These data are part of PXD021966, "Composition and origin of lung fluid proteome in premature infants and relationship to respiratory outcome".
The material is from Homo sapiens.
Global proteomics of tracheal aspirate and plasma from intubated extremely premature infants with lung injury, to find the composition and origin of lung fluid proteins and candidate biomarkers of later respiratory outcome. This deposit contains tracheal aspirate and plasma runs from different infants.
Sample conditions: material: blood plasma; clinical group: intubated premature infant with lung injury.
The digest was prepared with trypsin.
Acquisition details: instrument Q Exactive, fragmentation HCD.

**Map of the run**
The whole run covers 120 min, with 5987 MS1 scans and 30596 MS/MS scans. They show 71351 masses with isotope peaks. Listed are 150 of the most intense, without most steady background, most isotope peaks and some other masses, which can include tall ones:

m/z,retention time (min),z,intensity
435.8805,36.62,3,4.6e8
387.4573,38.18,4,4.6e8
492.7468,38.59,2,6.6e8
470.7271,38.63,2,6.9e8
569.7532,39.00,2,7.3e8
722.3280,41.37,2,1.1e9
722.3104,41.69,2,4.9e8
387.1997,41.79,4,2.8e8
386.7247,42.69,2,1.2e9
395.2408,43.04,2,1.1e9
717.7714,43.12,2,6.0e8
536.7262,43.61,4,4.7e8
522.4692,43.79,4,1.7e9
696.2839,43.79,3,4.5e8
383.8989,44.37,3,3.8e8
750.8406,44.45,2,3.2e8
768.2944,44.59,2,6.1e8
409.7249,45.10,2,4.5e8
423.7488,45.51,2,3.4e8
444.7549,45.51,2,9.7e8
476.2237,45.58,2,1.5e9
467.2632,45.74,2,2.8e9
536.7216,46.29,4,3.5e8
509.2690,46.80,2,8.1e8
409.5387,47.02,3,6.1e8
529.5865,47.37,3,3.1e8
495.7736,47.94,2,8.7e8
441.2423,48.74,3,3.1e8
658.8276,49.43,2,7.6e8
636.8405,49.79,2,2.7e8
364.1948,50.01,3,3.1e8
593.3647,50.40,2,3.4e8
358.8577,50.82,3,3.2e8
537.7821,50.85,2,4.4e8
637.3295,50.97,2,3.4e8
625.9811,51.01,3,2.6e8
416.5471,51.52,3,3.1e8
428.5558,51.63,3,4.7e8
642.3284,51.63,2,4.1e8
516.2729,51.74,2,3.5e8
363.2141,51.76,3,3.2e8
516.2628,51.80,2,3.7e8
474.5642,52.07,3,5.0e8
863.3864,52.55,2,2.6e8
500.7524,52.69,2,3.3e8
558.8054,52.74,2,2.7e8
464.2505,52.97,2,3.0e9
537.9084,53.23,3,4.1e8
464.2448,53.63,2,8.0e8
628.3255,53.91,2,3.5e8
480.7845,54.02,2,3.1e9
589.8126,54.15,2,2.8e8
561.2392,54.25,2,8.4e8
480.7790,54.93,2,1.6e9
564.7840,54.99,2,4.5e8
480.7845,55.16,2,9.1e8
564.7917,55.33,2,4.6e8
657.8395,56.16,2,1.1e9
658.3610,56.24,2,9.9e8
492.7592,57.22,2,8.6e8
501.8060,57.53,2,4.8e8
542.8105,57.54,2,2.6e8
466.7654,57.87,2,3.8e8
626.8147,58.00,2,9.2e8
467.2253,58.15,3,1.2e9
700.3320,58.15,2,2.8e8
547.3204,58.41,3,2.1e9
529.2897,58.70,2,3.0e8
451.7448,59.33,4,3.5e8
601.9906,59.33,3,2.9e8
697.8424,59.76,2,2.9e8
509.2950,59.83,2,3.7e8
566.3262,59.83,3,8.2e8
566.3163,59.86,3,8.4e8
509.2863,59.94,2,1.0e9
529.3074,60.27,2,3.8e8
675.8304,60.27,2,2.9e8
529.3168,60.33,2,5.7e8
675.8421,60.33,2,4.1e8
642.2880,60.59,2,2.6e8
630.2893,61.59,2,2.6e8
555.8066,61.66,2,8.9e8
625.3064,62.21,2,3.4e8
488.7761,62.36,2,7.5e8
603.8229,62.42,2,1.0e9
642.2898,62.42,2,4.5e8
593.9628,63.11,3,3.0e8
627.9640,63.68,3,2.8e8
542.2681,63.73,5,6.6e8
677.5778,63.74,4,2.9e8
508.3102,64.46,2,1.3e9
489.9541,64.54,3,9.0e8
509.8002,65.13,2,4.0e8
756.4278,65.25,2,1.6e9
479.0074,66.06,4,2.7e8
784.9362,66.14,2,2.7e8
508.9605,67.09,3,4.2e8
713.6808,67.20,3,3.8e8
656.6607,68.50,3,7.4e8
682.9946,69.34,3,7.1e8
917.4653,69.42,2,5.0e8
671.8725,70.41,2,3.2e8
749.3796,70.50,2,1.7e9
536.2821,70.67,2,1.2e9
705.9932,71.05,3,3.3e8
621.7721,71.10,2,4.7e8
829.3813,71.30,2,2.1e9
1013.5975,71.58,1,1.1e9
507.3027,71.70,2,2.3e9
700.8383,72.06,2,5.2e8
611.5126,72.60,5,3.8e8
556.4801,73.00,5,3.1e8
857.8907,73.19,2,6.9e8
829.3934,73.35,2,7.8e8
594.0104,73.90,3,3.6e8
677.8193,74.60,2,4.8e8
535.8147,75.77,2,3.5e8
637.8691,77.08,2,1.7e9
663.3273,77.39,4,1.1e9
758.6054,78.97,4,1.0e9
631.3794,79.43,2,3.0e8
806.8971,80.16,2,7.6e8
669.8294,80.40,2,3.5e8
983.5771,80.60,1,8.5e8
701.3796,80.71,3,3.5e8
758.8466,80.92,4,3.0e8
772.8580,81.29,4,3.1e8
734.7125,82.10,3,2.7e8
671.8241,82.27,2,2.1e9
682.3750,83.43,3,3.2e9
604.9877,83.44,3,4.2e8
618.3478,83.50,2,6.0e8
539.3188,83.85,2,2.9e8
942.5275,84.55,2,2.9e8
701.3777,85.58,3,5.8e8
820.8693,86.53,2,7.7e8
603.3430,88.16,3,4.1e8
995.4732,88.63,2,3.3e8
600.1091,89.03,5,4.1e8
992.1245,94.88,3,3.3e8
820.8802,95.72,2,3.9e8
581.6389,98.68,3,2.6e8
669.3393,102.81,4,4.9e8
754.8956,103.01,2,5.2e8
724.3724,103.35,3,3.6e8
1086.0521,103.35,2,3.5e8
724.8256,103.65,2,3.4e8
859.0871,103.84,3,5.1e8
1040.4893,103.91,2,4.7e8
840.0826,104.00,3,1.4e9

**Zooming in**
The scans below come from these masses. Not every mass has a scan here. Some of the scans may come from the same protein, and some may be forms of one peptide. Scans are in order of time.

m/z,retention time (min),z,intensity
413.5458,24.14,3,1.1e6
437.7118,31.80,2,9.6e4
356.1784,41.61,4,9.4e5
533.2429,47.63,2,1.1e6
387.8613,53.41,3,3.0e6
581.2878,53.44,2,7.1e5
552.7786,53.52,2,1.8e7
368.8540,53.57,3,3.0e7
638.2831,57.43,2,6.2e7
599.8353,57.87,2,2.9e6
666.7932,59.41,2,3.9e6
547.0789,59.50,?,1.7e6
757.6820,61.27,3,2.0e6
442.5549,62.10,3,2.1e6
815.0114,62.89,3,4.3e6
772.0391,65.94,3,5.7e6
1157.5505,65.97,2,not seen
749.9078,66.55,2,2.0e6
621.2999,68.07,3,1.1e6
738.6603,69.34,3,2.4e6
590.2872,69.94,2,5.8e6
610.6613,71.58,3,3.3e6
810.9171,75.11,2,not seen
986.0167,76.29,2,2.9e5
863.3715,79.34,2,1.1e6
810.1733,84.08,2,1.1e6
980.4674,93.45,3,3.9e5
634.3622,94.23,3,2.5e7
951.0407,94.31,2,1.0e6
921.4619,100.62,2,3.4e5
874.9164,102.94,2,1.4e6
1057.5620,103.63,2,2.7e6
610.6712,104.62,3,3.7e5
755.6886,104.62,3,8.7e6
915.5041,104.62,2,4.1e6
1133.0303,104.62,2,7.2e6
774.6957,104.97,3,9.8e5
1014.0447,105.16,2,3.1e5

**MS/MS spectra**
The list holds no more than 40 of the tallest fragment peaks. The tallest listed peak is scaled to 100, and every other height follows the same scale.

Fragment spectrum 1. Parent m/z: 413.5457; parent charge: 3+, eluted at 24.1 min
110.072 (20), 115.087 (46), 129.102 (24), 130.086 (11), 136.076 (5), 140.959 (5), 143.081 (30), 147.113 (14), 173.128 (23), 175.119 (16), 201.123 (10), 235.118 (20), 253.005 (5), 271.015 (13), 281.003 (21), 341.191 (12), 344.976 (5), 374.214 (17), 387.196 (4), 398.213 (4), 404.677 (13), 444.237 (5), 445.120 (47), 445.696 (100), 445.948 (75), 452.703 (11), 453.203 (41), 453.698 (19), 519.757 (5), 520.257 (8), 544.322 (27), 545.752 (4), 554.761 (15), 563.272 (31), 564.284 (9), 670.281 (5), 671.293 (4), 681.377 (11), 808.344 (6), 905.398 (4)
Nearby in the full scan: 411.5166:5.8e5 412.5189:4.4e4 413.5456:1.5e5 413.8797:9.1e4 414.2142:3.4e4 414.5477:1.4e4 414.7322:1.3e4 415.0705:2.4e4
Marked peaks: y1+ +R = 175.119, y3+ +AQ = 374.214, y5+ +GI = 544.322, y6+ +H = 681.377, y6++ = 341.191, y7++ +N = 398.213, y9++ +NE = 519.757, y10++ +S = 563.272, b2+ +LS = 201.123, y10-NH3++ = 554.761, a2+ = 173.128, H immonium = 110.072
Interpretation: LSNENHGIAQR
ID confidence: confident
Protein: Inter-alpha-trypsin inhibitor heavy chain H2 (ITIH2, P19823)

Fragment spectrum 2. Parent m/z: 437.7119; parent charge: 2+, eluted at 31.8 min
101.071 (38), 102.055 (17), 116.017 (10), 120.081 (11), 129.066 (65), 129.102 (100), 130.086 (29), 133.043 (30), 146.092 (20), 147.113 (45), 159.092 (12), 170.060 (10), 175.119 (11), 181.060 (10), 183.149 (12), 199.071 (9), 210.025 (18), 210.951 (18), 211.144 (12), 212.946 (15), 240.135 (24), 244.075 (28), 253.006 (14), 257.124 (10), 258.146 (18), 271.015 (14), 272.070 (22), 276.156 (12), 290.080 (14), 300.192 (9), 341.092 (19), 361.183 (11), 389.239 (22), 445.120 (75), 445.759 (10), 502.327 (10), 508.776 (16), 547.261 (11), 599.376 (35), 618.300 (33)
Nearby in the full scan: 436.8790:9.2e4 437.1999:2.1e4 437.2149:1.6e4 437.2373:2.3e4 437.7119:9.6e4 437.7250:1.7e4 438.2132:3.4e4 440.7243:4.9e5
Marked peaks: y1+ +R = 175.119, y3+ +GE = 361.183, y4+ +W = 547.261, y5+ +A = 618.300, b1+ +(cam)-A = 129.066, b2+ +Q = 257.124, a1+ = 101.071, E immonium = 102.055, W immonium = 159.092
Interpretation: (cam)-AQAWGER
ID confidence: probable
Protein: Apolipoprotein E (APOE, P02649)

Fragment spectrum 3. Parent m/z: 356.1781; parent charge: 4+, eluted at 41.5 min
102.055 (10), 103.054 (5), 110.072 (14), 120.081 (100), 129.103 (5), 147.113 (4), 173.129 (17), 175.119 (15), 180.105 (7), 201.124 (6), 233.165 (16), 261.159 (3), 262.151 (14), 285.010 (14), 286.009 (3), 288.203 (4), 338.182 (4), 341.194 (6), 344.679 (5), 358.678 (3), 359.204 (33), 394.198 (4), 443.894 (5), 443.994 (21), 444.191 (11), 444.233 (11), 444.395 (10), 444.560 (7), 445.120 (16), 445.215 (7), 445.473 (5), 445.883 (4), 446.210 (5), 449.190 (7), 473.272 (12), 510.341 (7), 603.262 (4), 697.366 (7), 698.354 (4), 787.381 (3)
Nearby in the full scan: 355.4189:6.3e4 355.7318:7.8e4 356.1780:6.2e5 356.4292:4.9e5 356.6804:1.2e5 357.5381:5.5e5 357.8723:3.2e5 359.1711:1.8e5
Marked peaks: y1+ +R = 175.119, y2+ +S = 262.151, y3+ +P = 359.204, y3++ = 180.105, b4+ = 449.190, b6+ +PG = 603.262, b7++ +I = 358.678, b8+ +A = 787.381, b8++ = 394.198, y3-H2O+ = 341.194, E immonium = 102.055, H immonium = 110.072, F immonium = 120.081
Interpretation: SSHHPGIAEFPSR
ID confidence: confident
Protein: Fibrinogen alpha chain (FGA, P02671)

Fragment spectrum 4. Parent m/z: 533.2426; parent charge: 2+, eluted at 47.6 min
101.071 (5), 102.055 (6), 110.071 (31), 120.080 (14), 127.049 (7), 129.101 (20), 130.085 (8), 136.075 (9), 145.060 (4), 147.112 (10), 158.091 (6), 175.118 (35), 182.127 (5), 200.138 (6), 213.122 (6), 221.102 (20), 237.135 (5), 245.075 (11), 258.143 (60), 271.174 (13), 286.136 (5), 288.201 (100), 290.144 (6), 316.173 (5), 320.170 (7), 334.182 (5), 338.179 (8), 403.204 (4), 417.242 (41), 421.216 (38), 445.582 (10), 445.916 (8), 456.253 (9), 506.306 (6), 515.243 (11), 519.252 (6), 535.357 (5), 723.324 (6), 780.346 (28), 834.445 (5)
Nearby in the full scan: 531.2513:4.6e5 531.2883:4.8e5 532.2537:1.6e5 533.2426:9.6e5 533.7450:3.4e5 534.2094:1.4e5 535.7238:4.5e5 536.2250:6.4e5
Marked peaks: no ion series assigned
Interpretation: none found

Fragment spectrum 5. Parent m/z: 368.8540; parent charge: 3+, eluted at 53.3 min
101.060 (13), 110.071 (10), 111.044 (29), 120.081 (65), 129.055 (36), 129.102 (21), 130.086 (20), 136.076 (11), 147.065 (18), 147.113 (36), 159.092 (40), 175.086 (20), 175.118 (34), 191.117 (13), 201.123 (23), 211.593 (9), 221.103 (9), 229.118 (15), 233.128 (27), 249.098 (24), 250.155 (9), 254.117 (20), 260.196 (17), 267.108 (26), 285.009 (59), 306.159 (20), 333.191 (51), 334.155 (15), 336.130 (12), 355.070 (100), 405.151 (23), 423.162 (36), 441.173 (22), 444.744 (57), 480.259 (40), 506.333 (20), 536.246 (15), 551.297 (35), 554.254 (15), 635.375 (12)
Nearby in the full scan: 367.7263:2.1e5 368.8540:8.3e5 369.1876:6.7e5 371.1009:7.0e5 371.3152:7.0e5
Marked peaks: y1+ +K = 147.113, y2+ +W = 333.191, y3+ +F = 480.259, y4+ +A = 551.297, b2+ +EH = 267.108, b4+ +SS = 441.173, b5+ +L = 554.254, y1-H2O+ = 129.102, y1-NH3+ = 130.086, b2-H2O+ = 249.098, b3-H2O+ = 336.130, b4-H2O+ = 423.162, b5-H2O+ = 536.246, int SL = 201.123, int FW-CO = 306.159, int FW = 334.155, H immonium = 110.071, F immonium = 120.081, W immonium = 159.092
Interpretation: EHSSLAFWK
ID confidence: confident
Protein: Beta-2-glycoprotein 1 (APOH, P02749)

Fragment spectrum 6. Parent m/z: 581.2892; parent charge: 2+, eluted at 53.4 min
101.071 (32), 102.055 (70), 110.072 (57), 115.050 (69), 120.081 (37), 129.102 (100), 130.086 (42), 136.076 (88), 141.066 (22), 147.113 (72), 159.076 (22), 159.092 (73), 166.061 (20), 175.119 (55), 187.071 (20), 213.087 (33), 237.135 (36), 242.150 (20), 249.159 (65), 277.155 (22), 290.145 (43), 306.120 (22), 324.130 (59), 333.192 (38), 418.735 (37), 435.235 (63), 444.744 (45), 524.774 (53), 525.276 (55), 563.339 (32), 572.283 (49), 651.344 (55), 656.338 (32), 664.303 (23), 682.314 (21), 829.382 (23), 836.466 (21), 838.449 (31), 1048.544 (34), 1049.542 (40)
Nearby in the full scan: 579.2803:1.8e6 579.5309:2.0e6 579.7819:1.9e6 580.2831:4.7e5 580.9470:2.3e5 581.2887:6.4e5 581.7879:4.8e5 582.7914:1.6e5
Against scan 5, the neutral mass is about 57.02 Da heavier. Recurring here: that scan's y1+ and y2+. Shifted by that mass: that scan's b2+ to 324.130.
Marked peaks: y1+ +K = 147.113, y2+ +W = 333.192, y7+ = 838.449, b2+ +EH(cam) = 324.130, b6+ = 682.314, b7+ +F = 829.382, y1-H2O+ = 129.102, y1-NH3+ = 130.086, b2-H2O+ = 306.120, b6-H2O+ = 664.303, a1+ = 102.055, parent-H2O++ = 572.283, H immonium = 110.072, F immonium = 120.081, W immonium = 159.092
Interpretation: EH(cam)SSLAFWK
ID confidence: likely
Could also be: E(cam)HSSLAFWK (unlikely); (cam)-EHSSLAFWK (unlikely)
Protein: Beta-2-glycoprotein 1 (APOH, P02749)

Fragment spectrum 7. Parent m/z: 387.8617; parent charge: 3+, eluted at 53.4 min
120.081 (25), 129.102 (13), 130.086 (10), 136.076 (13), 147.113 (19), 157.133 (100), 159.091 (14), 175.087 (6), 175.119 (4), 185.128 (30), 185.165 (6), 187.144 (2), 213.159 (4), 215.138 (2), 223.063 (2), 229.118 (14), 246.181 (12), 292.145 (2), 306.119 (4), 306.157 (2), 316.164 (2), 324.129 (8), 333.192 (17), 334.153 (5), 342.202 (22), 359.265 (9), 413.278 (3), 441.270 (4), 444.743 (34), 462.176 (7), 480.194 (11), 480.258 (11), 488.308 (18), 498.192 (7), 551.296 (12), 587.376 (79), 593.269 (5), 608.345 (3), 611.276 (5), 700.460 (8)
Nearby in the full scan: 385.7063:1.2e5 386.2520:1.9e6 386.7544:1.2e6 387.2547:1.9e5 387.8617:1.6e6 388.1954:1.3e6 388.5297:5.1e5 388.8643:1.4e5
Marked peaks: y1+ +K = 147.113, y2+ +W = 333.192, y3+ +F = 480.258, y4+ +A = 551.296, b2+ +(cam)-EH = 324.129, b4+ +SS = 498.192, b5+ +L = 611.276, y1-H2O+ = 129.102, y1-NH3+ = 130.086, y2-NH3+ = 316.164, b2-H2O+ = 306.119, b5-H2O+ = 593.269, F immonium = 120.081, W immonium = 159.091
Interpretation: (cam)-EHSSLAFWK
ID confidence: unlikely
Could also be: EH(cam)SSLAFWK (unlikely); E(cam)HSSLAFWK (unlikely)
Protein: Beta-2-glycoprotein 1 (APOH, P02749), if the peptide is right

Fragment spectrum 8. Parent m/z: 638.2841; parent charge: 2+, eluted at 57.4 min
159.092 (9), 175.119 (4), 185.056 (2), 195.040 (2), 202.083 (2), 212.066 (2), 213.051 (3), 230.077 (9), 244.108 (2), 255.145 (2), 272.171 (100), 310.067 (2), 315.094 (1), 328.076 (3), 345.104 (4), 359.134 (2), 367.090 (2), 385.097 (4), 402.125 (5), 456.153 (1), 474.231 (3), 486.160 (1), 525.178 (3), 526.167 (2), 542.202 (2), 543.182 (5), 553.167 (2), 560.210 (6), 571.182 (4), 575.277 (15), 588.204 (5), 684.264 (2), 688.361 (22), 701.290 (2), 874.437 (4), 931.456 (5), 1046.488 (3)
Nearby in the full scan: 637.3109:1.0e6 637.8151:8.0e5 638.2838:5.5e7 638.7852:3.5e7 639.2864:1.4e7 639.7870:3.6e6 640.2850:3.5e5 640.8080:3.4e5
Marked peaks: y1+ +R = 175.119, y2+ +P = 272.171, y4+ +SD = 474.231, y5+ +T = 575.277, y6+ +L = 688.361, y7+ +W = 874.437, y8+ +G = 931.456, y9+ +D = 1046.488, b2+ +DN = 230.077, b3+ +D = 345.104, b4+ +G = 402.125, b5+ +W = 588.204, b6+ +L = 701.290, y2-NH3+ = 255.145, b2-H2O+ = 212.066, b2-NH3+ = 213.051, b3-NH3+ = 328.076, b4-NH3+ = 385.097, b5-NH3+ = 571.182, b6-NH3+ = 684.264, a2+ = 202.083, a5+ = 560.210, int GW = 244.108, int DGW = 359.134, W immonium = 159.092
Interpretation: DNDGWLTSDPR
ID confidence: confident
Protein: Fibrinogen beta chain (FGB, P02675)

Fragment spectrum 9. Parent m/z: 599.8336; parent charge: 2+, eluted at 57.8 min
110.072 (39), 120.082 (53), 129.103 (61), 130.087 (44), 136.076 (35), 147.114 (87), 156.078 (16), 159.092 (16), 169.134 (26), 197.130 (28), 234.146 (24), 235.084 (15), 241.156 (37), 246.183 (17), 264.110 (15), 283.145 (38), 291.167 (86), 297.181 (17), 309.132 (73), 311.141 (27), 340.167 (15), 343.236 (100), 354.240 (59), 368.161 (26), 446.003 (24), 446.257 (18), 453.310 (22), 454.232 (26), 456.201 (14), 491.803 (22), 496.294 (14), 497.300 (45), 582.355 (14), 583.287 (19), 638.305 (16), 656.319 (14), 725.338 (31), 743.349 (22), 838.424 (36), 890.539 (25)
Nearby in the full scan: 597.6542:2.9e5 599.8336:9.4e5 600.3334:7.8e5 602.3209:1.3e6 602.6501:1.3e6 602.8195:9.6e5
Marked peaks: y1+ +K = 147.114, y2+ +V = 246.183, y3+ +P = 343.236, b6+ = 743.349, y1-H2O+ = 129.103, y1-NH3+ = 130.087, b6-H2O+ = 725.338, b7-H2O+ = 838.424
Interpretation: (cam)-C(cam)LLNNALPVK
ID confidence: unlikely
Protein: Adhesion G-protein coupled receptor G6 (ADGRG6, Q86SQ4), if the peptide is right

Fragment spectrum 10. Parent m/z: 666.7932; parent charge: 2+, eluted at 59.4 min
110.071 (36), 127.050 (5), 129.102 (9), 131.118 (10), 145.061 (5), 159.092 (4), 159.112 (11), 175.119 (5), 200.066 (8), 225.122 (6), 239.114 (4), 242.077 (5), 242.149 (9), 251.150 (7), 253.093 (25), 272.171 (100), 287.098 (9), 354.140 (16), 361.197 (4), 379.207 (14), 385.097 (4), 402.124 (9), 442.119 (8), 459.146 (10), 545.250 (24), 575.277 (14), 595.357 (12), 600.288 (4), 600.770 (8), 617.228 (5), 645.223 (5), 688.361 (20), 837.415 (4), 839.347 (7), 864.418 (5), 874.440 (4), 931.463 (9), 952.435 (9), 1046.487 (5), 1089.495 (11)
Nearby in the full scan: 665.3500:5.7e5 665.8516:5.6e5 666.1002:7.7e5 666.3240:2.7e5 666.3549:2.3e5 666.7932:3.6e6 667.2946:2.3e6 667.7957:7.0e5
Relative to scan 8, the neutral mass is about 57.02 Da heavier. Recurring here: that scan's y1+, y2+, y5+, y6+, y7+, y8+ and y9+. Moved by the same mass: scan 8's b2+ to 287.098, b3+ to 402.124, b4+ to 459.146, b5+ to 645.223.
Marked peaks: y1+ +R = 175.119, y2+ +P = 272.171, y5+ +TSD = 575.277, y6+ +L = 688.361, y7+ +W = 874.440, y8+ +G = 931.463, y9+ +D = 1046.487, b2+ +(cam)-DN = 287.098, b3+ +D = 402.124, b4+ +G = 459.146, b5+ +W = 645.223, b3-NH3+ = 385.097, b4-NH3+ = 442.119, a1+ = 145.061, a5+ = 617.228, W immonium = 159.092
Interpretation: (cam)-DNDGWLTSDPR
ID confidence: likely
Could also be: D(cam)NDGWLTSDPR (unlikely)
Protein: Fibrinogen beta chain (FGB, P02675), if the peptide is right

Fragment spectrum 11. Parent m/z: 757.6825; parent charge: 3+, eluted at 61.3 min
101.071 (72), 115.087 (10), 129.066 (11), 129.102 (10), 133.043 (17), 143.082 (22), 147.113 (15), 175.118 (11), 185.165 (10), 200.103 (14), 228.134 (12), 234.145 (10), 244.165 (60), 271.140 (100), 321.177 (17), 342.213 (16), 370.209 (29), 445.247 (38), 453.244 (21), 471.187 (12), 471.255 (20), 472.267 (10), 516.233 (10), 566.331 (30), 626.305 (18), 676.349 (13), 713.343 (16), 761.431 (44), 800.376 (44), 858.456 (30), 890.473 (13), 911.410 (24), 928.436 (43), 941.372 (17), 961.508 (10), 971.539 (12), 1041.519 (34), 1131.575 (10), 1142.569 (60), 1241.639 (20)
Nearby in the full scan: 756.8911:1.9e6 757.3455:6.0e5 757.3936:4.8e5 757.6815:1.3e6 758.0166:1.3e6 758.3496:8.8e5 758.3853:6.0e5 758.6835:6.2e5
Marked peaks: y1+ +K = 147.113, y2+ +P = 244.165, y8+ = 858.456, y9+ +I = 971.539, y10+ +C(cam) = 1131.575, b7+ = 941.372, b7++ = 471.187, y1-H2O+ = 129.102, y16-NH3++ = 911.410, Q immonium = 101.071, C(cam) immonium = 133.043
Interpretation: (cam)-KC(cam)SYTEDAQC(cam)IDGTIEVPK
ID confidence: unlikely
Could also be: KC(cam)SYTE(cam)DAQC(cam)IDGTIEVPK (unlikely)
Protein: Beta-2-glycoprotein 1 (APOH, P02749), if the peptide is right

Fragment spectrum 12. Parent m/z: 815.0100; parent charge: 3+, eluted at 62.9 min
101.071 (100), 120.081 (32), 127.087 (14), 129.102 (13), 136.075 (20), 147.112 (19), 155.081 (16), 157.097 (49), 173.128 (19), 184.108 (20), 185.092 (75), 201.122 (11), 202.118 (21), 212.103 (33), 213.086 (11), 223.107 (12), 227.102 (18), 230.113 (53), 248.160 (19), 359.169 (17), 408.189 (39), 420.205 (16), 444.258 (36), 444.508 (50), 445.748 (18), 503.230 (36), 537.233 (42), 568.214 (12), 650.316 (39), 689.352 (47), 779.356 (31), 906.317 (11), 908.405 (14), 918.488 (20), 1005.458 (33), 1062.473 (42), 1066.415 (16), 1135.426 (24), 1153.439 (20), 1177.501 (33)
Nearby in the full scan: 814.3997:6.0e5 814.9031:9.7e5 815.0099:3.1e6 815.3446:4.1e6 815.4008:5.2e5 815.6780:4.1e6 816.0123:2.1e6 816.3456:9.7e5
Marked peaks: y1+ +K = 147.112, y2+ +T = 248.160, y3+ +C(cam) = 408.189, y4+ +E = 537.233, y5+ +I = 650.316, y6+ +E = 779.356, y7+ +E = 908.405, y8+ +P = 1005.458, y8++ = 503.230, y9+ +G = 1062.473, y10+ +D = 1177.501, b2+ +(cam)-AT = 230.113, b10+ = 1153.439, y1-H2O+ = 129.102, b2-H2O+ = 212.103, b3-H2O+ = 359.169, b10-H2O+ = 1135.426, b10-H2O++ = 568.214, a1+ = 101.071, a2+ = 202.118, int GP-CO = 127.087, int GP = 155.081, int SL-CO = 173.128, int SL = 201.122, int PE = 227.102, F immonium = 120.081, Y immonium = 136.075
Interpretation: (cam)-ATFGC(cam)HDGYSLDGPEEIEC(cam)TK
ID confidence: likely
Protein: Beta-2-glycoprotein 1 (APOH, P02749), if the peptide is right

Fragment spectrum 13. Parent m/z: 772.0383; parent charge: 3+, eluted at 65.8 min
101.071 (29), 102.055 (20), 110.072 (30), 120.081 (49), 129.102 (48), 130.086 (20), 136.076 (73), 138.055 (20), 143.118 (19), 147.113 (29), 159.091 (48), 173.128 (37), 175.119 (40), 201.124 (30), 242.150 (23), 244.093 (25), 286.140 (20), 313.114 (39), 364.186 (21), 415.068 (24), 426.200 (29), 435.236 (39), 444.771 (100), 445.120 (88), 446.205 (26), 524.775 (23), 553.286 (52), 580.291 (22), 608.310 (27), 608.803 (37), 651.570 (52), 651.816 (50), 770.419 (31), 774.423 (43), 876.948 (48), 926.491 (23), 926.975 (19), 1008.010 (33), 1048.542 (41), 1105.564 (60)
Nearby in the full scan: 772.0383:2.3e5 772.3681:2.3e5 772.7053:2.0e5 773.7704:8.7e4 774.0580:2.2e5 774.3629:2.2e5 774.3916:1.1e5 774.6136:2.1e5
Marked peaks: y1+ +R = 175.119, y3+ +PY = 435.236, y9+ = 1105.564, y9++ = 553.286, b3+ +GGE = 244.093, y10-H2O++ = 608.310, y10-NH3++ = 608.803, Q immonium = 101.071, E immonium = 102.055, Y immonium = 136.076
Interpretation: GGETSEMYLIQPD(cam)SSVKPYR
ID confidence: unlikely
Could also be: GGETSEMYLIQPDSSVK(cam)PYR (unlikely); GGETSE(cam)MYLIQPDSSVKPYR (unlikely); (cam)-GGETSEMYLIQPDSSVKPYR (unlikely)
Protein: Fibrinogen beta chain (FGB, P02675), if the peptide is right

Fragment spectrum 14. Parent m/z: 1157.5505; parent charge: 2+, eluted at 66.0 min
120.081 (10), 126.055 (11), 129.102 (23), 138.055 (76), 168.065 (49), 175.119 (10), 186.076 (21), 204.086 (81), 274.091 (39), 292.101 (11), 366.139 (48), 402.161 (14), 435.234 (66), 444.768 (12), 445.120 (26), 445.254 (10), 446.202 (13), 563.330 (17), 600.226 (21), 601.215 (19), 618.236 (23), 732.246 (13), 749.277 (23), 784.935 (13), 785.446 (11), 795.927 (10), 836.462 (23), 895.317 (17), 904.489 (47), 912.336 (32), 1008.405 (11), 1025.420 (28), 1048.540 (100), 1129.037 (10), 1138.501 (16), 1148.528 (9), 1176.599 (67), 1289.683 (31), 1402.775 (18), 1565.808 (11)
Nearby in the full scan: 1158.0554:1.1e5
Marked peaks: y1+ +R = 175.119, y3+ +PY = 435.234, y4+ +K = 563.330, y7+ +SSV = 836.462, y9+ +PD = 1048.540, y10+ +Q = 1176.599, y11+ +I = 1289.683, y12+ +L = 1402.775, y19++ = 1129.037, b4+ = 402.161, b6+ +SE = 618.236, b7+ +M = 749.277, b8+ +Y = 912.336, b9+ +L = 1025.420, b10+ +I = 1138.501, b6-H2O+ = 600.226
Interpretation: GGE(cam)TSEMYLIQPDSSVKPYR
ID confidence: possible
Could also be: (cam)-GGETSEMYLIQPDSSVKPYR (unlikely)
Protein: Fibrinogen beta chain (FGB, P02675), if the peptide is right

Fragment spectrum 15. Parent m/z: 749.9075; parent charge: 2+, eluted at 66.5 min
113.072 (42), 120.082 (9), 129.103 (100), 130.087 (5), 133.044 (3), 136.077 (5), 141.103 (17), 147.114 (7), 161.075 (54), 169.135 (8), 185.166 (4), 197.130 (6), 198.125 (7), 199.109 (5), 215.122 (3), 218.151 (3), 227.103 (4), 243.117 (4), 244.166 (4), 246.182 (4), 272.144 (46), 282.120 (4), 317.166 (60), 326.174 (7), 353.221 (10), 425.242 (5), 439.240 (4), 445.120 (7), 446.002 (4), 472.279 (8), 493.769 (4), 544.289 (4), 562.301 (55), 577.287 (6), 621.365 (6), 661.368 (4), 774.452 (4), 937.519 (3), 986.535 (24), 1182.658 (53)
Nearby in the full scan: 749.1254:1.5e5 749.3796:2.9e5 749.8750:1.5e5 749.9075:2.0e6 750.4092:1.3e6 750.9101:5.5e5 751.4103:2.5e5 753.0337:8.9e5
Marked peaks: y1+ +K = 147.114, y5+ = 562.301, y6+ +V = 661.368, y7+ +L = 774.452, y9+ +PD = 986.535, y9++ = 493.769, y11+ +PV = 1182.658, b2+ +(cam)-MK = 317.166, b8+ = 937.519, y1-H2O+ = 129.103, y1-NH3+ = 130.087, a1+ = 161.075, int PV-CO = 169.135, int PV = 197.130, int PDL = 326.174, int VPDL = 425.242, int PVPDLV = 621.365, F immonium = 120.082
Interpretation: (cam)-MKPVPDLVPGNFK
ID confidence: possible
Could also be: M(cam)KPVPDLVPGNFK (unlikely); MK(cam)PVPDLVPGNFK (unlikely)
Protein: Fibrinogen alpha chain (FGA, P02671), if the peptide is right

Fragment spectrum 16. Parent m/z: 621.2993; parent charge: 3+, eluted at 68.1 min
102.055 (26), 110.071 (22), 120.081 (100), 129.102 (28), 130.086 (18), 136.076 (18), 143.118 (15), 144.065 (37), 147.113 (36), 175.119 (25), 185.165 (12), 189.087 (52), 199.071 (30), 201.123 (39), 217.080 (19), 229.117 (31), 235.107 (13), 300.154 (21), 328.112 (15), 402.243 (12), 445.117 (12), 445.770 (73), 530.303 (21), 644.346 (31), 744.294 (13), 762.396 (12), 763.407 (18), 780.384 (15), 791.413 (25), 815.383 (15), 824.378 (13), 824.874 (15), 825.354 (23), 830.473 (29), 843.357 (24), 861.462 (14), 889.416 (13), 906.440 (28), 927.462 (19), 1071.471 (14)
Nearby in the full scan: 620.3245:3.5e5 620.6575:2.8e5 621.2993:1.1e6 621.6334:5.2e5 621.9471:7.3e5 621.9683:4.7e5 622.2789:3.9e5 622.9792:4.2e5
Marked peaks: y1+ +R = 175.119, y3+ +NI = 402.243, y4+ +Q = 530.303, y5+ +N = 644.346, y6+ +F = 791.413, y7+ +D = 906.440, b6+ = 744.294, b7+ +V = 843.357, b9+ +ID = 1071.471, y7-NH3+ = 889.416, b7-H2O+ = 825.354, E immonium = 102.055, H immonium = 110.071, F immonium = 120.081
Interpretation: AEDH(cam)FSVIDFNQNIR
ID confidence: unlikely
Could also be: (cam)-AEDHFSVIDFNQNIR (unlikely); AE(cam)DHFSVIDFNQNIR (unlikely)
Protein: Inter-alpha-trypsin inhibitor heavy chain H2 (ITIH2, P19823), if the peptide is right

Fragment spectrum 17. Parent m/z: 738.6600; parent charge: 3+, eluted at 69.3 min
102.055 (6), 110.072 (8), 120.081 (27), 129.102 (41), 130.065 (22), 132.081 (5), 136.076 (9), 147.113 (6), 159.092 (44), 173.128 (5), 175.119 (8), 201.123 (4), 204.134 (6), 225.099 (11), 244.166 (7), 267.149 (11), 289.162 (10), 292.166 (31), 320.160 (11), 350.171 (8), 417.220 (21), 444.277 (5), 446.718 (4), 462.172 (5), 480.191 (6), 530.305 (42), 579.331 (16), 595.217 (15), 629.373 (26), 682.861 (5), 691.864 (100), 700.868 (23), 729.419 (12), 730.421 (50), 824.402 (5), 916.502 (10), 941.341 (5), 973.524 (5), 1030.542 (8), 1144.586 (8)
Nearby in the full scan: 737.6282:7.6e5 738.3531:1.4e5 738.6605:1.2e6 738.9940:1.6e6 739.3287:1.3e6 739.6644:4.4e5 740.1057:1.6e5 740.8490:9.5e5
Marked peaks: y1+ +R = 175.119, y2+ +N = 289.162, y3+ +Q = 417.220, y4+ +I = 530.305, y5+ +V = 629.373, y6+ +T = 730.421, y7+ +W = 916.502, y8+ +G = 973.524, y9+ +G = 1030.542, y10+ +N = 1144.586, b2+ +(cam)-VY = 320.160, b3+ +C(cam) = 480.191, b4+ +D = 595.217, b7+ +MNT = 941.341, a1+ = 129.102, a2+ = 292.166, int TV-CO = 173.128, int TV = 201.123, E immonium = 102.055, Y immonium = 136.076, W immonium = 159.092
Interpretation: (cam)-VYC(cam)DMNTENGGWTVIQNR
ID confidence: likely
Protein: Fibrinogen beta chain (FGB, P02675), if the peptide is right

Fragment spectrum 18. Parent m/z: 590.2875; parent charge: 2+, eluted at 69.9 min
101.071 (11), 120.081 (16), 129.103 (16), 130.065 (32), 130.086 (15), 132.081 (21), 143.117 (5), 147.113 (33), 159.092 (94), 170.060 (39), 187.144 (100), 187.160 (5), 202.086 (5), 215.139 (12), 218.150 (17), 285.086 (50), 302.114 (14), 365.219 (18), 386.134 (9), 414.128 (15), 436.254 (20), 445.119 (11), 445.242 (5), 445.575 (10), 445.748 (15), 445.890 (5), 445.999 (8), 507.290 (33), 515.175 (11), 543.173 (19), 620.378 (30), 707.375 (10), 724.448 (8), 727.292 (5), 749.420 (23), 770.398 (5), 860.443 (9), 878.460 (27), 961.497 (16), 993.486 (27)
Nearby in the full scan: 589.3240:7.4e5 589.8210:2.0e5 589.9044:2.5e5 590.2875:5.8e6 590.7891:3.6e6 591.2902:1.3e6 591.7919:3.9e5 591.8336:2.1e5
Marked peaks: y1+ +K = 147.113, y2+ +A = 218.150, y3+ +F = 365.219, y4+ +A = 436.254, y5+ +A = 507.290, y6+ +L = 620.378, y7+ +E = 749.420, y8+ +E = 878.460, y9+ +D = 993.486, b2+ +WD = 302.114, y1-H2O+ = 129.103, y1-NH3+ = 130.086, y8-H2O+ = 860.443, F immonium = 120.081, W immonium = 159.092
Interpretation: WDEELAAFAK
ID confidence: confident
Protein: Peptidase inhibitor 16 (PI16, Q6UXB8)

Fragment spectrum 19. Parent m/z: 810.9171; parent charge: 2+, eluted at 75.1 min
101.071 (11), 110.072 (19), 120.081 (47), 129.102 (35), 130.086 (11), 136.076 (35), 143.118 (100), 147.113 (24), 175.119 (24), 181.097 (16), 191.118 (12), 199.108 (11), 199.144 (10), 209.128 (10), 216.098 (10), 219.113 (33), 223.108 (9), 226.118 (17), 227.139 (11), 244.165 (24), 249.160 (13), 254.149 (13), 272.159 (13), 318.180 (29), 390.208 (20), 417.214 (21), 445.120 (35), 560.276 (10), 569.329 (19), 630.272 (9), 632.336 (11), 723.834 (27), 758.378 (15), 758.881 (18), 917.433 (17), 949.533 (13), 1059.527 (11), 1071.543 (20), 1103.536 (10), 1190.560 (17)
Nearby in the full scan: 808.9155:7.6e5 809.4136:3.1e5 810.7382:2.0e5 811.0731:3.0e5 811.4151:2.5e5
Marked peaks: y1+ +R = 175.119, y4+ +EQQ = 560.276, y7+ +DEL = 917.433, y9+ +SV = 1103.536, y10+ +S = 1190.560, b2+ +AF = 219.113, b3+ +V = 318.180, a2+ = 191.118, Q immonium = 101.071, F immonium = 120.081
Interpretation: AFVLSSVDELEQQR
ID confidence: confident
Protein: von Willebrand factor (VWF, P04275)

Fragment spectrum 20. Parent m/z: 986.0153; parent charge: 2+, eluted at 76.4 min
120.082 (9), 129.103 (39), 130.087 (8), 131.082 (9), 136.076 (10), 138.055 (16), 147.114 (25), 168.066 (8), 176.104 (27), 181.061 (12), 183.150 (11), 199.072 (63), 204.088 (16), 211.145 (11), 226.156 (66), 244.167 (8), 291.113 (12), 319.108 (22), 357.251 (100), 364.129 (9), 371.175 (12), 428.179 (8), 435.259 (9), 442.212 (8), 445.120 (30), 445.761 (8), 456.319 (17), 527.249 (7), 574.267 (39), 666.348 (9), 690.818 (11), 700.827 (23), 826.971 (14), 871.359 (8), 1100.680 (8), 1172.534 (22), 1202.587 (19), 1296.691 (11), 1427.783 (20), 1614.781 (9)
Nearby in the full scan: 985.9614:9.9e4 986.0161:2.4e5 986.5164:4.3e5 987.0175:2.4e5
Marked peaks: y1+ +K = 147.114, y3+ +PL = 357.251, y4+ +V = 456.319, y10+ = 1100.680, y13+ +PDD = 1427.783, y15++ +PK = 826.971, b2+ +(cam)-TC(cam) = 319.108, b7+ = 871.359, b14+ = 1614.781, y1-H2O+ = 129.103, y1-NH3+ = 130.087, a1+ = 131.082, a2+ = 291.113, int PKPDDL = 666.348, F immonium = 120.082
Interpretation: (cam)-TC(cam)PKPDDLPFSTVVPLK
ID confidence: unlikely
Protein: Beta-2-glycoprotein 1 (APOH, P02749), if the peptide is right

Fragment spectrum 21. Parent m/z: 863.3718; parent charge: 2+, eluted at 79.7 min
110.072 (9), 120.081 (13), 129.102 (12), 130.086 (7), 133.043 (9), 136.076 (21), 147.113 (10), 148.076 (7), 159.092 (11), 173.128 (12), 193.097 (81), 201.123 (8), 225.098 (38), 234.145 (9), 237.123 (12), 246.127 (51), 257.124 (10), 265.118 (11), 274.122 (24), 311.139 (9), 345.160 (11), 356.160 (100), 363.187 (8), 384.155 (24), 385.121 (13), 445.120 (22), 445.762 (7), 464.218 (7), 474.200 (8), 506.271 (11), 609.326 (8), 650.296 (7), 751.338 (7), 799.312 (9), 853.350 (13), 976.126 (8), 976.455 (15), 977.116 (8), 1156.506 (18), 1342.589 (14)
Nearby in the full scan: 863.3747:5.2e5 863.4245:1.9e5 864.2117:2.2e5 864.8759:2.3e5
Marked peaks: y1+ +K = 147.113, y4+ +DMA = 464.218, y5+ +W = 650.296, y6+ +T = 751.338, y10+ = 1156.506, y11+ +W = 1342.589, b2+ +(cam)-YY = 384.155, y1-H2O+ = 129.102, y1-NH3+ = 130.086, y2-NH3+ = 201.123, a1+ = 193.097, a2+ = 356.160, int YT-CO = 237.123, int YT = 265.118, Y immonium = 136.076, W immonium = 159.092
Interpretation: (cam)-YYWGGQYTWDMAK
ID confidence: likely
Protein: Fibrinogen beta chain (FGB, P02675), if the peptide is right

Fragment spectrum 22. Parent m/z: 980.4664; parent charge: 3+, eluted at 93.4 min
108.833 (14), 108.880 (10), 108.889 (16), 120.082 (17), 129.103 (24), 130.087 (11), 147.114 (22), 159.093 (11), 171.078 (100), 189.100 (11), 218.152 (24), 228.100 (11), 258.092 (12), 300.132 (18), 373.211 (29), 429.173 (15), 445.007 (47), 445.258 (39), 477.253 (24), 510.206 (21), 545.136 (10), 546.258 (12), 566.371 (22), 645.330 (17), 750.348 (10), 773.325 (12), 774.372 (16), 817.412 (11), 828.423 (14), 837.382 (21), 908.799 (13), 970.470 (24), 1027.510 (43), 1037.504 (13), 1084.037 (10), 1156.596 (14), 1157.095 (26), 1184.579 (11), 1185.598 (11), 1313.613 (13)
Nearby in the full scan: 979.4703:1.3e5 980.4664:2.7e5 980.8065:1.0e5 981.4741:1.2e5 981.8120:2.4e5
Marked peaks: y1+ +K = 147.114, y18++ = 1027.510, y19++ +L = 1084.037, b2+ +(cam)-NQ = 300.132, b3+ +E = 429.173, b6+ +C(cam)IA = 773.325, y1-H2O+ = 129.103, y1-NH3+ = 130.087, y17-NH3++ = 970.470, W immonium = 159.093
Interpretation: (cam)-NQEC(cam)IALPENIC(cam)GIGWHLVGNSC(cam)LK
ID confidence: unlikely
Protein: Attractin (ATRN, O75882), if the peptide is right

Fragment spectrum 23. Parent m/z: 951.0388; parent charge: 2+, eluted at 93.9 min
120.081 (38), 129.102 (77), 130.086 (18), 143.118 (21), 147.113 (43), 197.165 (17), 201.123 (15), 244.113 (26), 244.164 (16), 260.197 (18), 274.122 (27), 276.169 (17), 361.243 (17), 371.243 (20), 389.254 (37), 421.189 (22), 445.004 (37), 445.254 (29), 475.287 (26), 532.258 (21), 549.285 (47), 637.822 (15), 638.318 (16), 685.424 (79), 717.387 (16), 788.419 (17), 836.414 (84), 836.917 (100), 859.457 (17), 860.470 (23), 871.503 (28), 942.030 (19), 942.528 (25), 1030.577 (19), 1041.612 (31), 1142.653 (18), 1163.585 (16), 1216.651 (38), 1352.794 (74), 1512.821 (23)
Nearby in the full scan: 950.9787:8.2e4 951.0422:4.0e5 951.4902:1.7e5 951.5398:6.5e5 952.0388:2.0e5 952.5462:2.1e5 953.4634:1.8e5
Marked peaks: y1+ +K = 147.113, y2+ +L = 260.197, y3+ +T = 361.243, y4+ +N = 475.287, y6+ +PI = 685.424, y7+ +W = 871.503, y9+ +GL = 1041.612, y10+ +T = 1142.653, y12+ +PL = 1352.794, y13+ +C(cam) = 1512.821, b2+ +KF = 276.169, b3+ +I = 389.254, b4+ +C(cam) = 549.285, b7+ +PLT = 860.470, b9+ +GL = 1030.577, b10+ +W = 1216.651, y1-H2O+ = 129.102, y1-NH3+ = 130.086, b3-H2O+ = 371.243, b4-NH3+ = 532.258, parent-H2O++ = 942.030, parent-NH3++ = 942.528, int IC(cam) = 274.122, int FIC(cam) = 421.189, F immonium = 120.081
Interpretation: KFIC(cam)PLTGLWPINTLK
ID confidence: confident
Protein: Beta-2-glycoprotein 1 (APOH, P02749)

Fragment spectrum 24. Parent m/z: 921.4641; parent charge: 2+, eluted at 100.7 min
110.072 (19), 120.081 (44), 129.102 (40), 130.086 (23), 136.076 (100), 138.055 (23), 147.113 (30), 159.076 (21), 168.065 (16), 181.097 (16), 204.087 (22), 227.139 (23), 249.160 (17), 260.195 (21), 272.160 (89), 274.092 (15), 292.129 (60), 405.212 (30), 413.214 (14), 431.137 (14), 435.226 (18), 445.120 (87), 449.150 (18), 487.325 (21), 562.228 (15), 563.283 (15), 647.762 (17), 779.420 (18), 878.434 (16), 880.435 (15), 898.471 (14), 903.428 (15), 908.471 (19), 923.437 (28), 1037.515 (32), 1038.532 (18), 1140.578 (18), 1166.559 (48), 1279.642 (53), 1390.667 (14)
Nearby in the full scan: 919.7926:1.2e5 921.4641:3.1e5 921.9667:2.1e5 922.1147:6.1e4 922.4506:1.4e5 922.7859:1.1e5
Marked peaks: y1+ +K = 147.113, y2+ +L = 260.195, y4+ +NL = 487.325, y7+ +EYE = 908.471, y8+ +E = 1037.515, y9+ +E = 1166.559, y10+ +L = 1279.642, b2+ +SA = 159.076, b3+ +I = 272.160, b4+ +Y = 435.226, b5+ +Q = 563.283, y1-H2O+ = 129.102, y1-NH3+ = 130.086, y11-NH3+ = 1390.667, int YQ = 292.129, int IYQ = 405.212, Y immonium = 136.076
Interpretation: SAIYQLEEEYENLLK
ID confidence: confident
Protein: Desmoplakin (DSP, P15924)

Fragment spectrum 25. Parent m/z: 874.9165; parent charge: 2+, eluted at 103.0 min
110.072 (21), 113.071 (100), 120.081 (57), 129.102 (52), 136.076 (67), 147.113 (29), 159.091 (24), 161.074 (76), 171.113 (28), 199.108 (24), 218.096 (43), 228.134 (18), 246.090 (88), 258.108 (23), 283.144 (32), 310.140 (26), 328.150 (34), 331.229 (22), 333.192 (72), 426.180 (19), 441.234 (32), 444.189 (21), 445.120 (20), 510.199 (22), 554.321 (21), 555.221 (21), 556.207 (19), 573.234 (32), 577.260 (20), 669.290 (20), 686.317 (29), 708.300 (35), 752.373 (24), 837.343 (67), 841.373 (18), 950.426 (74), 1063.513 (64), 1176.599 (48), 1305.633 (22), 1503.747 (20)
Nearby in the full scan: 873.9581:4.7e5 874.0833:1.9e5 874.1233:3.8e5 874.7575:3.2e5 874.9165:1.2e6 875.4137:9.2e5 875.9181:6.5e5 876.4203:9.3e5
Marked peaks: y1+ +K = 147.113, y2+ +W = 333.192, y4+ +ED = 577.260, y5+ +M = 708.300, y6+ +E = 837.343, y7+ +I = 950.426, y8+ +L = 1063.513, y9+ +L = 1176.599, y10+ +E = 1305.633, y12+ +PT = 1503.747, y12++ = 752.373, b2+ +(cam)-MG = 246.090, b4+ +PT = 444.189, b5+ +E = 573.234, b6+ +L = 686.317, y1-H2O+ = 129.102, b4-H2O+ = 426.180, b5-H2O+ = 555.221, a1+ = 161.074, a2+ = 218.096, int PT-CO = 171.113, int PT = 199.108, int PTE-H2O = 310.140, int PTE = 328.150, int PTEL = 441.234, int PTELL = 554.321, W immonium = 159.091
Interpretation: (cam)-MGPTELLIEMEDWK
ID confidence: possible
Could also be: M(cam)GPTELLIEMEDWK (unlikely)
Protein: Fibrinogen beta chain (FGB, P02675), if the peptide is right

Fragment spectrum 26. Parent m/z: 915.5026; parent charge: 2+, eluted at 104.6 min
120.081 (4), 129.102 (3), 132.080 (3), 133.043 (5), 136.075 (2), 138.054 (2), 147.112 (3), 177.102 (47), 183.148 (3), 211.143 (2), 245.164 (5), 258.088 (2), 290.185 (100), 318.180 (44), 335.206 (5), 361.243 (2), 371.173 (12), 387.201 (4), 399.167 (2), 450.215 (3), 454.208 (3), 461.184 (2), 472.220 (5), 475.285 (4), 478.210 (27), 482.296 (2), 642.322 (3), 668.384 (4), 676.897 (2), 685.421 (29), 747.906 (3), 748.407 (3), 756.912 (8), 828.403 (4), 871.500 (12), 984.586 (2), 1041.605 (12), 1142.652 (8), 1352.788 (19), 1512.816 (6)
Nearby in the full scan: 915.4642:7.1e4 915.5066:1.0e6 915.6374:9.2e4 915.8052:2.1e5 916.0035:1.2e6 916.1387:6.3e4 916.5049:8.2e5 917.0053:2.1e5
Against scan 23, the neutral mass is about 71.07 Da lighter. The peaks in common include scan 23's y3+, y4+, y6+, y7+, y9+, y10+, y12+ and y13+. Shifted by that mass: that scan's b3+ to 318.180 (b2+ here), b4+ to 478.210 (b3+ here).
Marked peaks: y1+ +K = 147.112, y3+ +TL = 361.243, y4+ +N = 475.285, y6+ +PI = 685.421, y7+ +W = 871.500, y8+ +L = 984.586, y9+ +G = 1041.605, y10+ +T = 1142.652, y12+ +PL = 1352.788, y12++ = 676.897, y13+ +C(cam) = 1512.816, y13++ = 756.912, b2+ +(cam)-FI = 318.180, b3+ +C(cam) = 478.210, y1-H2O+ = 129.102, y13-H2O++ = 747.906, b7-H2O+ = 828.403, a1+ = 177.102, a2+ = 290.185, a3+ = 450.215, int PL-CO = 183.148, int PL = 211.143, int C(cam)P = 258.088, int IC(cam)P = 371.173, int C(cam)PLT = 472.220, int PLTGL = 482.296, F immonium = 120.081, C(cam) immonium = 133.043, y13-H2O++ M+1 = 748.407
Interpretation: (cam)-FIC(cam)PLTGLWPINTLK
ID confidence: likely
Protein: Beta-2-glycoprotein 1 (APOH, P02749), if the peptide is right

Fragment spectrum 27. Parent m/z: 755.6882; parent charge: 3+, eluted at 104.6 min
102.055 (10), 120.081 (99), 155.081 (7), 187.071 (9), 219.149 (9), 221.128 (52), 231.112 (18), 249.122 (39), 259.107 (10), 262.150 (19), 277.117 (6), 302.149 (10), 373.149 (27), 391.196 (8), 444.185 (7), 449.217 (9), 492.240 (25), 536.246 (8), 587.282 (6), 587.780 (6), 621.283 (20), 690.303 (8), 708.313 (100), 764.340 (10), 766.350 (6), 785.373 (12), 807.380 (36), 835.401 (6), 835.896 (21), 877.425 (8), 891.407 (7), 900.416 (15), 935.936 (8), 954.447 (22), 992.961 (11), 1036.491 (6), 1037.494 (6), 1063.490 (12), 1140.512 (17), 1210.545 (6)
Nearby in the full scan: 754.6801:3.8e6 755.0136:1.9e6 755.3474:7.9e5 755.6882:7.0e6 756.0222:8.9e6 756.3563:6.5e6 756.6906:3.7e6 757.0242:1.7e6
Marked peaks: y2+ +SR = 262.150, y3+ +E = 391.196, y4+ +T = 492.240, y5+ +E = 621.283, y6+ +S = 708.313, y7+ +V = 807.380, y8+ +F = 954.447, y10+ +GE = 1140.512, b2+ +TF = 249.122, y6-H2O+ = 690.303, b2-H2O+ = 231.112, b7-H2O+ = 766.350, a2+ = 221.128, int PG = 155.081, int GE = 187.071, int EF-H2O = 259.107, int EF = 277.117, int FPG = 302.149, int FPGF = 449.217, int PGFFS = 536.246, E immonium = 102.055, F immonium = 120.081
Interpretation: TFPGFFSPMLGEFVSETESR
ID confidence: probable
Protein: Fibrinogen alpha chain (FGA, P02671)

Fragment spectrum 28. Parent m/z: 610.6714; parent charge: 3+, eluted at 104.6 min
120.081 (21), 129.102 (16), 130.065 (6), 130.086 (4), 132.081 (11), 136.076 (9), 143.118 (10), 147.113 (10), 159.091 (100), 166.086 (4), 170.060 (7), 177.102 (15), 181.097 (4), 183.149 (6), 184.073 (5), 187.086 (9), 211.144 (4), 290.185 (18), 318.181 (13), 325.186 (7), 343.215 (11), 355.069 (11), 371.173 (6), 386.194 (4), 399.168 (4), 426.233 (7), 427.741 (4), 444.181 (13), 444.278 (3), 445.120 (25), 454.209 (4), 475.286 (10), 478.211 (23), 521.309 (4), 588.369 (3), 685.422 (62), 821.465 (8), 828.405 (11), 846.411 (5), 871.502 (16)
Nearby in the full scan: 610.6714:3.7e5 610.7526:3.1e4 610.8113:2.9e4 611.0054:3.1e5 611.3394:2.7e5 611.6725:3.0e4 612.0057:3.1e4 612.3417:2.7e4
Against scan 23, the neutral mass is about 71.07 Da lighter. Shared peaks include that scan's y1+, y4+, y6+ and y7+. Moved by the same mass: scan 23's b3+ to 318.181 (b2+ here), b4+ to 478.211 (b3+ here).
Marked peaks: y1+ +K = 147.113, y4+ +NTL = 475.286, y5+ +I = 588.369, y6+ +P = 685.422, y6++ = 343.215, y7+ +W = 871.502, y9++ +GL = 521.309, b2+ +(cam)-FI = 318.181, b3+ +C(cam) = 478.211, b7+ = 846.411, y1-H2O+ = 129.102, y1-NH3+ = 130.086, y7-NH3++ = 427.741, b7-H2O+ = 828.405, a1+ = 177.102, a2+ = 290.185, int PL-CO = 183.149, int PL = 211.144, int PIN = 325.186, int IC(cam)P = 371.173, int PINT = 426.233, F immonium = 120.081, W immonium = 159.091
Interpretation: (cam)-FIC(cam)PLTGLWPINTLK
ID confidence: likely
Protein: Beta-2-glycoprotein 1 (APOH, P02749), if the peptide is right

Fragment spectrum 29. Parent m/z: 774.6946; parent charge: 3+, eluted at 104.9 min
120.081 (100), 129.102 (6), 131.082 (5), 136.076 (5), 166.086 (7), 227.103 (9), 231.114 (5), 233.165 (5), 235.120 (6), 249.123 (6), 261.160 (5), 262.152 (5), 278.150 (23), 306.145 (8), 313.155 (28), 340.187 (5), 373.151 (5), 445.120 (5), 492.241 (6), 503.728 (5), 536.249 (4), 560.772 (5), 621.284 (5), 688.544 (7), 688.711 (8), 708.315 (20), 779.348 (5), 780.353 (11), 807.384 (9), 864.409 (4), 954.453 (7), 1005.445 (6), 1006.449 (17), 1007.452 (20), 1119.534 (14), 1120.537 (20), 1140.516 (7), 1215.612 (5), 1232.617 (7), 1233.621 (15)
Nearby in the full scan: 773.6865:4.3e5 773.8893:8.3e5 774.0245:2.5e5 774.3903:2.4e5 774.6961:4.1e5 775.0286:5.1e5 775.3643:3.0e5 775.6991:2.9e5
Marked peaks: no ion series assigned
Interpretation: unassigned

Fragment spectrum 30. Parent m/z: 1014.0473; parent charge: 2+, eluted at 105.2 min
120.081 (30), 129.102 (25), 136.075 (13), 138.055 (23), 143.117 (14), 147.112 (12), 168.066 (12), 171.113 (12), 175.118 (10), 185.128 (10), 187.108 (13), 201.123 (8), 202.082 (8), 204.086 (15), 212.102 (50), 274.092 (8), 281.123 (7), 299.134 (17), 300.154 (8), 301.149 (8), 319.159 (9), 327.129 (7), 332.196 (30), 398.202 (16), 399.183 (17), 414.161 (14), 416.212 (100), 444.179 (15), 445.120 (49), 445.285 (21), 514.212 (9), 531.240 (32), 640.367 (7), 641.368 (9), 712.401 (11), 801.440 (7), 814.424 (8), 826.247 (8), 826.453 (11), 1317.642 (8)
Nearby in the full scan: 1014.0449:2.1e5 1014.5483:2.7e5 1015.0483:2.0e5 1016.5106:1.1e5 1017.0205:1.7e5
Marked peaks: y3+ +NSV = 319.159, y4+ +P = 416.212, y5+ +D = 531.240, y8+ +GLL = 814.424, b2+ +AI = 185.128, b3+ +F = 332.196, b4+ +I = 445.285, b7+ +LNE = 801.440, y2-H2O+ = 187.108, y3-H2O+ = 301.149, y4-H2O+ = 398.202, y4-NH3+ = 399.183, y5-NH3+ = 514.212, int LG-CO = 143.117, int LG = 171.113, int NS = 202.082, int PN = 212.102, int PNS-H2O = 281.123, int PNS = 299.134, int DPN = 327.129, int DPNS = 414.161, F immonium = 120.081
Interpretation: AIFILNEANNLGLLDPNSV
ID confidence: probable
Protein: Inter-alpha-trypsin inhibitor heavy chain H2 (ITIH2, P19823)

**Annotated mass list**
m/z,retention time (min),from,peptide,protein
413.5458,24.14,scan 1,LSNENHGIAQR,ITIH2
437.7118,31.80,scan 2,(cam)-AQAWGER,APOE
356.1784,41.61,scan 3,SSHHPGIAEFPSR,FGA
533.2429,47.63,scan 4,not assigned,-
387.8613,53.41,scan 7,(cam)-EHSSLAFWK (only a guess),"APOH, if the peptide is right"
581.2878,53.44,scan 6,EH(cam)SSLAFWK (site uncertain),APOH
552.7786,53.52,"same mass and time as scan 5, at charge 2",EHSSLAFWK,APOH
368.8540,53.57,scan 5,EHSSLAFWK,APOH
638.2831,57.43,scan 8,DNDGWLTSDPR,FGB
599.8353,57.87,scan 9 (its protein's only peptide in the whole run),(cam)-C(cam)LLNNALPVK (only a guess),"ADGRG6, if the peptide is right (rests on one peptide)"
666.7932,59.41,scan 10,(cam)-DNDGWLTSDPR (uncertain),"FGB, if the peptide is right"
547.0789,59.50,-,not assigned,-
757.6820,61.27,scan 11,(cam)-KC(cam)SYTEDAQC(cam)IDGTIEVPK (only a guess),"APOH, if the peptide is right"
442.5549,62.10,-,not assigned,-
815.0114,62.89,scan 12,(cam)-ATFGC(cam)HDGYSLDGPEEIEC(cam)TK (uncertain),"APOH, if the peptide is right"
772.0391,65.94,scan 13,GGETSEMYLIQPD(cam)SSVKPYR (only a guess),"FGB, if the peptide is right"
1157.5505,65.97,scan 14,GGE(cam)TSEMYLIQPDSSVKPYR (only a guess),"FGB, if the peptide is right"
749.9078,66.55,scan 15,(cam)-MKPVPDLVPGNFK (only a guess),"FGA, if the peptide is right"
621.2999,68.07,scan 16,AEDH(cam)FSVIDFNQNIR (only a guess),"ITIH2, if the peptide is right"
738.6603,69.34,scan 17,(cam)-VYC(cam)DMNTENGGWTVIQNR (uncertain),"FGB, if the peptide is right"
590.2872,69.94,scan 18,WDEELAAFAK,PI16
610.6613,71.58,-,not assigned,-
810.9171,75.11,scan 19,AFVLSSVDELEQQR,VWF
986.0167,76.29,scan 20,(cam)-TC(cam)PKPDDLPFSTVVPLK (only a guess),"APOH, if the peptide is right"
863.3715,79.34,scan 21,(cam)-YYWGGQYTWDMAK (uncertain),"FGB, if the peptide is right"
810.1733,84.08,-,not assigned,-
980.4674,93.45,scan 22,(cam)-NQEC(cam)IALPENIC(cam)GIGWHLVGNSC(cam)LK (only a guess),"ATRN, if the peptide is right"
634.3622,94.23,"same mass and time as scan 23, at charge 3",KFIC(cam)PLTGLWPINTLK,APOH
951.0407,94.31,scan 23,KFIC(cam)PLTGLWPINTLK,APOH
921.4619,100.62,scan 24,SAIYQLEEEYENLLK,DSP
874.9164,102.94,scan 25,(cam)-MGPTELLIEMEDWK (uncertain),"FGB, if the peptide is right"
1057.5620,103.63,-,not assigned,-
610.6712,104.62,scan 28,(cam)-FIC(cam)PLTGLWPINTLK (uncertain),"APOH, if the peptide is right"
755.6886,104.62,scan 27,TFPGFFSPMLGEFVSETESR,FGA
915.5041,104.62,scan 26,(cam)-FIC(cam)PLTGLWPINTLK (uncertain),"APOH, if the peptide is right"
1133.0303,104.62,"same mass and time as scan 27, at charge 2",TFPGFFSPMLGEFVSETESR,FGA
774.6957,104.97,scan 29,not assigned,-
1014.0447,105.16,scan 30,AIFILNEANNLGLLDPNSV,ITIH2

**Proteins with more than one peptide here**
- Scans 1 and 30: 2 peptides of Inter-alpha-trypsin inhibitor heavy chain H2 (ITIH2, P19823). These scans cover residues 395-413 and 465-475 of its 946 residues. Scan 16 may belong here too.
- Scans 3 and 27: 2 peptides of Fibrinogen alpha chain (FGA, P02671). These scans cover residues 528-547 and 561-573 of its 866 residues. Scan 15 may belong here too.
- Scans 5, 6 and 23: 2 peptides of Beta-2-glycoprotein 1 (APOH, P02749). These scans cover residues 63-78 and 328-336 of its 345 residues. Scans 7, 11, 12, 20, 26 and 28 may belong here too.